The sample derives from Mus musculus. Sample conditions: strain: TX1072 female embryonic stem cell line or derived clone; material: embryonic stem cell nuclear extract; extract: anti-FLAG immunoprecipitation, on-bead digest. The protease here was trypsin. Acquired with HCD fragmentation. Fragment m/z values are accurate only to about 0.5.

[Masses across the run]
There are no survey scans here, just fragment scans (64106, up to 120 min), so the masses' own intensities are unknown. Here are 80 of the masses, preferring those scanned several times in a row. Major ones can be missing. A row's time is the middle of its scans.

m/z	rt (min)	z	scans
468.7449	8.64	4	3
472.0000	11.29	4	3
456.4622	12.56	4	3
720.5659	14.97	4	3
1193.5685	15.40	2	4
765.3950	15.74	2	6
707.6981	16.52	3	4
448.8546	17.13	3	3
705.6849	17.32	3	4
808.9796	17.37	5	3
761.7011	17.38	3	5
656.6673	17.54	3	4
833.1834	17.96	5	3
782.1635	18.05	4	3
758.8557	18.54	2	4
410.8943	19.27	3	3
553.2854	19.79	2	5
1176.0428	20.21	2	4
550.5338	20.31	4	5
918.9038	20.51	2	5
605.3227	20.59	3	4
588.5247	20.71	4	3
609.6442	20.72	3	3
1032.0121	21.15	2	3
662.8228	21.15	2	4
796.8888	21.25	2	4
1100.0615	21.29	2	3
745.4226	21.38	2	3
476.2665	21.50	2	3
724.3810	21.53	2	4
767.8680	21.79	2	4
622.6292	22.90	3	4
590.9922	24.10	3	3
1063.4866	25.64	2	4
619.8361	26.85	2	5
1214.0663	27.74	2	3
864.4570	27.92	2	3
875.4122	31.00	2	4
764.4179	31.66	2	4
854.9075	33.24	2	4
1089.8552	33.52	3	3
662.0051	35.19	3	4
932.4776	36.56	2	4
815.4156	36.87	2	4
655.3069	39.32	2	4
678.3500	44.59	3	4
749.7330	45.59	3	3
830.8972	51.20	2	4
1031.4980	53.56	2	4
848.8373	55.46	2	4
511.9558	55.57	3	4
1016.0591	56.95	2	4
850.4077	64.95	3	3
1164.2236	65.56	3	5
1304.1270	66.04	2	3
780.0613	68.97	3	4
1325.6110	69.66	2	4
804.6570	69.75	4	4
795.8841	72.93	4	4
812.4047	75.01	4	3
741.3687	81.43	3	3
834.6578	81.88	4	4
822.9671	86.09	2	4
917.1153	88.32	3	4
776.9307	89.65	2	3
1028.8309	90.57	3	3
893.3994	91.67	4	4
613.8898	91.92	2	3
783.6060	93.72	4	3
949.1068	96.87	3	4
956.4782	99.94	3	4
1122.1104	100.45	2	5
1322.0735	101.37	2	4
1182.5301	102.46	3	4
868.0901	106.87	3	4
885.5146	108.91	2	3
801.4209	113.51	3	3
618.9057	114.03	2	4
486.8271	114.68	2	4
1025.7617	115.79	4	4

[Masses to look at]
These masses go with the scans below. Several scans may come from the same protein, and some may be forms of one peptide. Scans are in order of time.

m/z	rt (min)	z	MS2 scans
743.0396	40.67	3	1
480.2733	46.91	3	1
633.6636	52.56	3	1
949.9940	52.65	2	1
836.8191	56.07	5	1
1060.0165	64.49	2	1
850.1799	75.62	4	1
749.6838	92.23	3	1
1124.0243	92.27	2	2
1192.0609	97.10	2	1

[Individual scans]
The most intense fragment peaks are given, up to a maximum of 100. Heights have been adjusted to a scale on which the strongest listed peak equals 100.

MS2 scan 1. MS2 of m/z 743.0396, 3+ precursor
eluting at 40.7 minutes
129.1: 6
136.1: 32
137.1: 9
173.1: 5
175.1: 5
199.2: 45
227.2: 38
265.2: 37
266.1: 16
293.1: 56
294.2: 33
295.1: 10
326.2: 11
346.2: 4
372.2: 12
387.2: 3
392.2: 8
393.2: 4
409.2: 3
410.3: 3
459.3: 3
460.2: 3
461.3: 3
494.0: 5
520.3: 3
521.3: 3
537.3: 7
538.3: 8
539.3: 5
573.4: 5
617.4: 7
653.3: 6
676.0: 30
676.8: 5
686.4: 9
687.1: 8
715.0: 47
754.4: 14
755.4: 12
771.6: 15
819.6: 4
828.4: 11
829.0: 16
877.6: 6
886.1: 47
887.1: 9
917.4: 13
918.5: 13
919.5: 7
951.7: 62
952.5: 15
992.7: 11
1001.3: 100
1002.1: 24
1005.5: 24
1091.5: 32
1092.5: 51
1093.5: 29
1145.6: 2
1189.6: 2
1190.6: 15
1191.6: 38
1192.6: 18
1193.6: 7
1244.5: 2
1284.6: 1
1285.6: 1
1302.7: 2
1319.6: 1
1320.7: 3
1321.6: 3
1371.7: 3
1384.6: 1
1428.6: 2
Top candidate: LIVMDNLGPEQERDTGSPQK (firm, 99%)
From: a variant or close relative of Signal-induced proliferation-associated 1-like protein 3 (Sipa1l3, G3X9J0)
What each peak is: 1001.3 = y(18)^2; 951.7 = y(17)^2; 715.0 = y(13)^2; 886.1 = y(16)^2; 199.2 = a(2); 227.2 = b(2); 771.6 = y(14)^2; 372.2 = y(3); 828.4 = y(15)^2 or a(8); 326.2 = b(3); 686.4 = b(6) or y(12)^2; 617.4 = y(6); 129.1 = y(1)-H2O; 573.4 = y(10)^2; 1371.7 = y(12); 459.3 = y(4); 1145.6 = y(10); 1428.6 = y(13)

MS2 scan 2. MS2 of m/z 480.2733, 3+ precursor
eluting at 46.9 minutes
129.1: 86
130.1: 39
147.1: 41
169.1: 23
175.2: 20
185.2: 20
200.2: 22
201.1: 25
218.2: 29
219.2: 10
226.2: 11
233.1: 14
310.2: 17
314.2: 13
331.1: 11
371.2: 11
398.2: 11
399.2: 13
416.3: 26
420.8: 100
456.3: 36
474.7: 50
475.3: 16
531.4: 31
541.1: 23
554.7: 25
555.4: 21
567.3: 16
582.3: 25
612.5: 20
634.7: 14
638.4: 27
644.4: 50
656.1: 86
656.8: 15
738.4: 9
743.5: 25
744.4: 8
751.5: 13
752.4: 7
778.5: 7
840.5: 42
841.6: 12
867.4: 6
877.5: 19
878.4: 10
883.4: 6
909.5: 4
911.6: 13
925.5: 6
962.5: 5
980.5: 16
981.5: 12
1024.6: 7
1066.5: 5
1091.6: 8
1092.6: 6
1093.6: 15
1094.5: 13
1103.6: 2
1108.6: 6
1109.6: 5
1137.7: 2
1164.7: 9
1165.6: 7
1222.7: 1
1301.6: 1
Top candidate: KSDVFRDFLLAK (firm, 99%)
From: Signal-induced proliferation-associated 1-like protein 3 (Sipa1l3, G3X9J0)
What each peak is: 656.1 = y(11)^2; 129.1 = y(1)-H2O; 474.7 = parent-H2O^3; 147.1 = y(1); 218.2 = y(2); 554.7 = y(9)^2 or b(9)^2; 201.1 = y(2)-NH3; 200.2 = y(2)-H2O; 612.5 = y(10)^2; 314.2 = y(3)-NH3 or b(3)-NH3; 331.1 = y(3) or b(3)

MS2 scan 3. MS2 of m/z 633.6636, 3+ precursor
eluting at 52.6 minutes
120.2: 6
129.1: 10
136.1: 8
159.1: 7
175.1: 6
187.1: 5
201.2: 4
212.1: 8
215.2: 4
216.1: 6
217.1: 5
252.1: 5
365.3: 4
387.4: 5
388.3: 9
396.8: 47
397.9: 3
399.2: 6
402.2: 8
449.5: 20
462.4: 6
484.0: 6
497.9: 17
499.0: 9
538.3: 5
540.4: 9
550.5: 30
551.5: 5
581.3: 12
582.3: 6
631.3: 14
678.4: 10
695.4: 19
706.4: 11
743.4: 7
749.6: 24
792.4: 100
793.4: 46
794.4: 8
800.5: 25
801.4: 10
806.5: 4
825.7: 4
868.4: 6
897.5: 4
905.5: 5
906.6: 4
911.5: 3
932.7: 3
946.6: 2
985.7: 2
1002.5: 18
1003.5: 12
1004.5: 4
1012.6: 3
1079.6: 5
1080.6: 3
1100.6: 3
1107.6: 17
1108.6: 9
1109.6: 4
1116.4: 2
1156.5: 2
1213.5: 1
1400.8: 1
Top candidate: SKDAPPFGPPIPNGTTFR (firm, 99%)
From: Signal-induced proliferation-associated 1-like protein 3 (Sipa1l3, G3X9J0)
What each peak is: 792.4 = y(7); 396.8 = y(7)^2; 793.4 = y(7) isotope; 550.5 = y(10)^2; 800.5 = b(8); 749.6 = y(14)^2; 449.5 = b(9)^2; 695.4 = y(6); 1002.5 = y(9); 1107.6 = b(11); 497.9 = b(10)^2; 1003.5 = y(9) isotope; 581.3 = y(5); 678.4 = y(6)-NH3; 801.4 = b(8) isotope; 1108.6 = b(11) isotope; 212.1 = y(3)^2; 402.2 = b(4); 743.4 = b(7); 120.2 = imm F; 175.1 = y(1); 216.1 = b(2); 582.3 = y(5) isotope; 905.5 = y(8); 1156.5 = y(11); 1400.8 = y(13)

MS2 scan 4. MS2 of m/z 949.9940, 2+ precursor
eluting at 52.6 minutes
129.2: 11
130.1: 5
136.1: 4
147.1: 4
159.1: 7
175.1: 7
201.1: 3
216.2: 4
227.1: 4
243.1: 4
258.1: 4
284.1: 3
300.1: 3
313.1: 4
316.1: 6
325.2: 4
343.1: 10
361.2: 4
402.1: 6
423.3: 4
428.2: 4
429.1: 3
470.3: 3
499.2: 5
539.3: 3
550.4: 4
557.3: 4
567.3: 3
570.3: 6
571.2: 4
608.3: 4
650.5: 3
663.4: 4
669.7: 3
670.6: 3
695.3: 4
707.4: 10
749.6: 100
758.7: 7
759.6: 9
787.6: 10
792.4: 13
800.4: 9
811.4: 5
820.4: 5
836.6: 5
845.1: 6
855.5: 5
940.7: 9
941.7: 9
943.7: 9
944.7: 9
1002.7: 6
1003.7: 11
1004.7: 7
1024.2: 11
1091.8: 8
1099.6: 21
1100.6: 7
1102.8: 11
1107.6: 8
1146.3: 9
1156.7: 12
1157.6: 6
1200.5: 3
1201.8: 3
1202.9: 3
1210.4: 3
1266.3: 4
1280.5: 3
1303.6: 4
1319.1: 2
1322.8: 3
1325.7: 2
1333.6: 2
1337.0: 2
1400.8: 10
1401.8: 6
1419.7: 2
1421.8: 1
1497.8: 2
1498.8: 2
The same neutral mass as scan 3, at another charge and at about the same time. The peaks in common include scan 3's y(1), y(6), y(7), y(9), y(10)^2, y(11), y(13) and y(14)^2.
Top candidate: SKDAPPFGPPIPNGTTFR (firm, 99%)
From: Signal-induced proliferation-associated 1-like protein 3 (Sipa1l3, G3X9J0)
What each peak is: 749.6 = y(14)^2; 1099.6 = y(10); 792.4 = y(7); 1156.7 = y(11); 1400.8 = y(13); 800.4 = b(8); 940.7 = parent-H2O^2; 1107.6 = b(11); 175.1 = y(1); 1100.6 = y(10) isotope; 1157.6 = y(11) isotope; 1401.8 = y(13) isotope; 1002.7 = y(9); 402.1 = b(4); 499.2 = b(5); 313.1 = b(3)-H2O; 550.4 = y(10)^2; 216.2 = b(2); 695.3 = y(6); 423.3 = y(3); 1497.8 = y(14); 1498.8 = y(14) isotope

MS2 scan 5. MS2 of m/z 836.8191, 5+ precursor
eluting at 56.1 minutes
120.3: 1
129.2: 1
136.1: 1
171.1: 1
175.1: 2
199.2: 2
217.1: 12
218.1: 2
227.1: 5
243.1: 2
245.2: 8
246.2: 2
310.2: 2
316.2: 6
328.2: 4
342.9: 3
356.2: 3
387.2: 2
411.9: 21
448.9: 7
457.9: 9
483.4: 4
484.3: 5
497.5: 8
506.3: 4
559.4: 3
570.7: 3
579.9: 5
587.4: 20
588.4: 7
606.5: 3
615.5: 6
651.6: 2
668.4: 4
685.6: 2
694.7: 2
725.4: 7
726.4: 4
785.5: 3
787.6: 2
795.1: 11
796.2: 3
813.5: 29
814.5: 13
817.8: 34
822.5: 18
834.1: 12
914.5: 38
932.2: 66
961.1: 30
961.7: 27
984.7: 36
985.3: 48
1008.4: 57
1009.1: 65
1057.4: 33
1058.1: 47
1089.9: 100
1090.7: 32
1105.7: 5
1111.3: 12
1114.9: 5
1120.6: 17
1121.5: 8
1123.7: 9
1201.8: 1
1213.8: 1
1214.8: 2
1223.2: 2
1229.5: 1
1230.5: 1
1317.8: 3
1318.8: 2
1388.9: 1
Top candidate: RPVSFPETPFAASPAGADRVPPYRQPSGSFSTPGSATYAR (firm, 98%)
From: Signal-induced proliferation-associated 1-like protein 3 (Sipa1l3, G3X9J0)
What each peak is: 1089.9 = y(32)^3; 932.2 = y(27)^3; 1008.4 = y(30)^3; 914.5 = b(8); 984.7 = y(29)^3; 1057.4 = y(31)^3; 961.1 = y(28)^3; 813.5 = b(7); 411.9 = y(8)^2; 587.4 = b(5); 822.5 = y(8); 1120.6 = b(32)^3; 814.5 = b(7) isotope; 795.1 = y(22)^3; 457.9 = b(8)^2; 1123.7 = y(33)^3; 725.4 = y(7); 588.4 = b(5) isotope; 615.5 = b(11)^2; 726.4 = y(7) isotope; 668.4 = y(6); 342.9 = b(6)^2; 785.5 = a(7); 559.4 = a(5); 175.1 = y(1); 136.1 = imm Y

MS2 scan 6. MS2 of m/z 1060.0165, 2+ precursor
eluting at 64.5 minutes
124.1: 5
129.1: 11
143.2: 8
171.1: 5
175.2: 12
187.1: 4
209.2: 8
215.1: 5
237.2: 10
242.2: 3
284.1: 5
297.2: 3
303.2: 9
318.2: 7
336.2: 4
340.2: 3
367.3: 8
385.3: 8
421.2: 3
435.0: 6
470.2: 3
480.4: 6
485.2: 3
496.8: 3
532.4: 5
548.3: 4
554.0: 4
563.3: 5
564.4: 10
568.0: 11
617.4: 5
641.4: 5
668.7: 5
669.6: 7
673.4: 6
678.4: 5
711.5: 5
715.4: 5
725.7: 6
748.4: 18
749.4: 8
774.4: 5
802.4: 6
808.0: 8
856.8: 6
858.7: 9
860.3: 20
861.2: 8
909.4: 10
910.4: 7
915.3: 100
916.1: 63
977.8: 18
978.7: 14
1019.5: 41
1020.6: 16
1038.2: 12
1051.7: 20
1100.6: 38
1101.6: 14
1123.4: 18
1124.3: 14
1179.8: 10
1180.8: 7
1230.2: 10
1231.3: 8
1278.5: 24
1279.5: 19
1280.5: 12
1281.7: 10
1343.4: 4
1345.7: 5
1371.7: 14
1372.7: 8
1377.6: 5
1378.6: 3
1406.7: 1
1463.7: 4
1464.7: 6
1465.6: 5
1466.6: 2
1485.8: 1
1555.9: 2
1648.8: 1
Top candidate: (ac)-TTYRPLPNDGVDLAASCGAR (good, 90%)
From: Signal-induced proliferation-associated 1-like protein 3 (Sipa1l3, G3X9J0)
What each peak is: 1019.5 = y(11); 1100.6 = b(9); 748.4 = y(8); 1020.6 = y(11) isotope; 1371.7 = b(12); 1101.6 = b(9) isotope; 175.2 = y(1); 568.0 = y(12)^2; 564.4 = y(6) or b(4); 303.2 = y(3); 749.4 = y(8) isotope; 1372.7 = b(12) isotope; 673.4 = y(14)^2; 1345.7 = y(14); 774.4 = b(6); 1555.9 = b(14)

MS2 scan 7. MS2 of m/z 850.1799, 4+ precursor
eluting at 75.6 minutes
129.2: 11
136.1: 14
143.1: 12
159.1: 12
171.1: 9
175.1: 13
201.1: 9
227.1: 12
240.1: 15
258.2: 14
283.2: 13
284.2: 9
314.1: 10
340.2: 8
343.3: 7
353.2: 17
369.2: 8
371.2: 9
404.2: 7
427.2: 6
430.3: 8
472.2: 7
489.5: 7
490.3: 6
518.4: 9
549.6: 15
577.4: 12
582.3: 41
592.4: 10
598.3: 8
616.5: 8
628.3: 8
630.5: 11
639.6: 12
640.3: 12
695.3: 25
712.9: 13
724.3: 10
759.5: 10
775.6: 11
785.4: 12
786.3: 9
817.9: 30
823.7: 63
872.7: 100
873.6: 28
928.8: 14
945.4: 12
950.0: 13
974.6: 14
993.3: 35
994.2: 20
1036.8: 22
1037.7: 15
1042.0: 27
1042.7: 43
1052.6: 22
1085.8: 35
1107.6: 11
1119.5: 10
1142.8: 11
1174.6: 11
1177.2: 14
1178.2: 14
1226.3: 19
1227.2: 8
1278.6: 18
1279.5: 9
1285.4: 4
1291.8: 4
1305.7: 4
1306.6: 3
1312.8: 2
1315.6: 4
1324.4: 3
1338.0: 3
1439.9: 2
Top candidate: AVSLFSLNDPALSPEIPPAHS(ph)PVHSHLSLER (good, 85%) or other (speculative, 15%)
From: Signal-induced proliferation-associated 1-like protein 3 (Sipa1l3, G3X9J0)
What each peak is: 872.7 = y(15)^2; 823.7 = y(15)-H3PO4^2 or y(23)-H3PO4^3; 582.3 = y(15)^3; 993.3 = y(18)-H3PO4^2 or y(17)^2; 1085.8 = y(19)^2; 817.9 = y(22)^3; 695.3 = y(18)^3; 1036.8 = y(19)-H3PO4^2; 1226.3 = y(22)^2; 353.2 = b(4)-H2O; 240.1 = b(3)-H2O; 258.2 = b(3); 175.1 = y(1); 143.1 = a(2); 1174.6 = y(10); 724.3 = y(19)^3; 371.2 = b(4); 171.1 = b(2); 518.4 = b(5); 343.3 = a(4); 1291.8 = y(24)-H3PO4^2; 1315.6 = b(13)

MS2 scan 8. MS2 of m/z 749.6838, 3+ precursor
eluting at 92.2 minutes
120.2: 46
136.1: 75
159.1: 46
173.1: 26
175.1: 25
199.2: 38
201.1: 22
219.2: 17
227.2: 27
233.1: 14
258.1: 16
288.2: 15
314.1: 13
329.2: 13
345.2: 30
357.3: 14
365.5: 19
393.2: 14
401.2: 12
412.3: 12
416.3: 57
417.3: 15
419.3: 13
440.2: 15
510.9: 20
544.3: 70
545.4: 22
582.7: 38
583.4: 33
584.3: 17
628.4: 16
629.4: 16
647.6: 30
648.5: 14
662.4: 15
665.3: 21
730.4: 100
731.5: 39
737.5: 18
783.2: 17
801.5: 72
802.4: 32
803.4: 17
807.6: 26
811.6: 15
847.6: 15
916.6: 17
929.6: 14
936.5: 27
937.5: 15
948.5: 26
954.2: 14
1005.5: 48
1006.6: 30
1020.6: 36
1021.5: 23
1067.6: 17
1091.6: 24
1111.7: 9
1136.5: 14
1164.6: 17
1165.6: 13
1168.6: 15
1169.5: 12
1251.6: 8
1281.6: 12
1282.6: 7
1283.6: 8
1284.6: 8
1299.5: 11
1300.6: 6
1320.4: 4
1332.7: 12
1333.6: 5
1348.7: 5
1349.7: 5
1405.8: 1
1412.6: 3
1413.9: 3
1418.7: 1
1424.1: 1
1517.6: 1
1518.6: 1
Top candidate: YDGTVAEVEDYGFAWQAGLR (firm, 99%)
From: Signal-induced proliferation-associated 1-like protein 3 (Sipa1l3, G3X9J0)
What each peak is: 730.4 = y(6); 136.1 = imm Y; 801.5 = y(7); 544.3 = y(5); 416.3 = y(4); 1005.5 = y(9); 159.1 = imm W; 120.2 = imm F; 731.5 = y(6) isotope; 802.4 = y(7) isotope; 345.2 = y(3); 1006.6 = y(9) isotope; 936.5 = a(9); 948.5 = y(8); 175.1 = y(1); 545.4 = y(5) isotope; 916.6 = b(16)^2; 417.3 = y(4) isotope; 288.2 = y(2); 1168.6 = y(10); 419.3 = b(4)-H2O; 1281.6 = b(12)-H2O; 401.2 = y(7)^2; 1169.5 = y(10) isotope; 1299.5 = b(12); 1284.6 = y(11) isotope; 1283.6 = y(11); 1282.6 = b(12)-H2O isotope; 1300.6 = b(12) isotope; 1412.6 = y(12); 1517.6 = b(14); 1518.6 = b(14) isotope

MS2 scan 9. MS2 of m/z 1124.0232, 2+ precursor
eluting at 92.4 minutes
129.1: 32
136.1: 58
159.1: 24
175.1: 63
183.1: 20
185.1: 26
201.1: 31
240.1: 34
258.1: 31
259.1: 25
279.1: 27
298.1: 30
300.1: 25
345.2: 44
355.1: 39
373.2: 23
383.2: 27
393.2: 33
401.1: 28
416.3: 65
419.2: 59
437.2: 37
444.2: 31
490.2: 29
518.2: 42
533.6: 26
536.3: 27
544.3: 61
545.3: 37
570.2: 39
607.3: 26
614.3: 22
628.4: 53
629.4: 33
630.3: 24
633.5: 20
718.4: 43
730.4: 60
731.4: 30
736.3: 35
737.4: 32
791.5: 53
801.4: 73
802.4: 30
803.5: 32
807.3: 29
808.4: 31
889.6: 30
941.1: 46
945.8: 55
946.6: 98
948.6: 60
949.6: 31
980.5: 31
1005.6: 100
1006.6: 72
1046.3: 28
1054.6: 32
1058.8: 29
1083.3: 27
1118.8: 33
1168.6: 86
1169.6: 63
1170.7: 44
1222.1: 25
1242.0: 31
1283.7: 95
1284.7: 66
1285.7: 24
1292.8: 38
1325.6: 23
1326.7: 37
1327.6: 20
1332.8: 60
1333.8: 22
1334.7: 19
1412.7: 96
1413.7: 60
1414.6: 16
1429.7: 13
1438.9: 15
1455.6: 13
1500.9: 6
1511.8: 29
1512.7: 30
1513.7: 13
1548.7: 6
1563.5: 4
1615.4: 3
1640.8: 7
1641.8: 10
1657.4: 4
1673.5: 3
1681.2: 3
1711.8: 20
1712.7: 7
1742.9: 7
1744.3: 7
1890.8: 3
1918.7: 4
The same neutral mass as scan 8, at another charge and at about the same time. The peaks in common include scan 8's y(5), y(6), y(7), y(8), y(9), y(10), y(11) and y(12).
Top candidate: YDGTVAEVEDYGFAWQAGLR (firm, 99%)
From: Signal-induced proliferation-associated 1-like protein 3 (Sipa1l3, G3X9J0)
What each peak is: 1005.6 = y(9); 1412.7 = y(12); 1283.7 = y(11); 1168.6 = y(10); 801.4 = y(7); 1006.6 = y(9) isotope; 1284.7 = y(11) isotope; 416.3 = y(4); 175.1 = y(1); 1169.6 = y(10) isotope; 544.3 = y(5); 730.4 = y(6); 948.6 = y(8); 1413.7 = y(12) isotope; 419.2 = b(4)-H2O; 345.2 = y(3); 718.4 = b(7)-H2O; 518.2 = b(5)-H2O; 437.2 = b(4); 736.3 = b(7); 949.6 = y(8) isotope; 1512.7 = y(13) isotope; 731.4 = y(6) isotope; 802.4 = y(7) isotope; 1511.8 = y(13); 807.3 = a(8); 279.1 = b(2); 536.3 = b(5); 607.3 = b(6); 159.1 = imm W; 1711.8 = y(15); 633.5 = y(11)-H2O^2; 1640.8 = y(14); 1712.7 = y(15) isotope

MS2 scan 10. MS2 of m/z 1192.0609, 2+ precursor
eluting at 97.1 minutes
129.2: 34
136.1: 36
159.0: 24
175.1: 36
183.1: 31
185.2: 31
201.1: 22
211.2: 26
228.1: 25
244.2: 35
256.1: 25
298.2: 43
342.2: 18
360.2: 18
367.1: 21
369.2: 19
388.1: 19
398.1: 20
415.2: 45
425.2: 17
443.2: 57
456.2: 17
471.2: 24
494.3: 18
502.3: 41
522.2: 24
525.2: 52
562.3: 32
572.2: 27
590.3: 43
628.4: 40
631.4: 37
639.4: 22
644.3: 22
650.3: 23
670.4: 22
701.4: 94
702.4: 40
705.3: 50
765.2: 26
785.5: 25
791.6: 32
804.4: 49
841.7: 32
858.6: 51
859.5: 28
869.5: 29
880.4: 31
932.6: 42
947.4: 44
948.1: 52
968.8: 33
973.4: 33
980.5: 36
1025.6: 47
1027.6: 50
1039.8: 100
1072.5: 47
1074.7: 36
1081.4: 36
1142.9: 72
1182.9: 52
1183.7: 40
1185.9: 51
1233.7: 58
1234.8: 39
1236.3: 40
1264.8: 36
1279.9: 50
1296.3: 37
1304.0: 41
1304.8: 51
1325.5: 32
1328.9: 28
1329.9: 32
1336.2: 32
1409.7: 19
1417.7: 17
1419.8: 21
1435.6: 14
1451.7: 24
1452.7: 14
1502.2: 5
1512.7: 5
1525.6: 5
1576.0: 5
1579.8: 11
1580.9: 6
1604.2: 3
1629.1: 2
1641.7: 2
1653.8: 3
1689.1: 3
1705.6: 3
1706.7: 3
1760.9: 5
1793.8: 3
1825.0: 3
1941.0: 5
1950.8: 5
Top candidate: SFAHFDVQSMLFDLNEAAANR (firm, 99%)
From: Signal-induced proliferation-associated 1-like protein 3 (Sipa1l3, G3X9J0)
What each peak is: 1039.8 = y(18)^2; 1233.7 = y(11); 443.2 = b(4); 1182.9 = parent-H2O^2; 858.6 = y(8); 705.3 = b(6); 804.4 = b(7); 415.2 = a(4); 590.3 = b(5); 932.6 = b(8); 502.3 = y(5); 1234.8 = y(11) isotope; 631.4 = y(6); 175.1 = y(1); 973.4 = y(9); 562.3 = a(5); 859.5 = y(8) isotope; 572.2 = b(5)-H2O; 1451.7 = y(13); 342.2 = y(3)-H2O; 360.2 = y(3); 425.2 = b(4)-H2O; 1452.7 = y(13) isotope; 1579.8 = y(14); 1580.9 = y(14) isotope; 1525.6 = b(13); 1941.0 = y(17); 1793.8 = y(16)

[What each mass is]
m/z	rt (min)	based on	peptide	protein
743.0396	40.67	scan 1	LIVMDNLGPEQERDTGSPQK	a variant or close relative of Sipa1l3
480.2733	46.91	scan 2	KSDVFRDFLLAK	Sipa1l3
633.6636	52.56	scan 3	SKDAPPFGPPIPNGTTFR	Sipa1l3
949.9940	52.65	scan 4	SKDAPPFGPPIPNGTTFR	Sipa1l3
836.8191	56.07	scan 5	RPVSFPETPFAASPAGADRVPPYRQPSGSFSTPGSATYAR	Sipa1l3
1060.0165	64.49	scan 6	(ac)-TTYRPLPNDGVDLAASCGAR	Sipa1l3
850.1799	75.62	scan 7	AVSLFSLNDPALSPEIPPAHS(ph)PVHSHLSLER	Sipa1l3
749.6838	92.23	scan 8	YDGTVAEVEDYGFAWQAGLR	Sipa1l3
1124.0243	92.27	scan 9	YDGTVAEVEDYGFAWQAGLR	Sipa1l3
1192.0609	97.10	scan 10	SFAHFDVQSMLFDLNEAAANR	Sipa1l3

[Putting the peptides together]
- Scans 1, 2, 3, 4, 5, 6, 7, 8, 9 and 10: 8 peptides of Signal-induced proliferation-associated 1-like protein 3 (Sipa1l3, G3X9J0) or of its close relatives.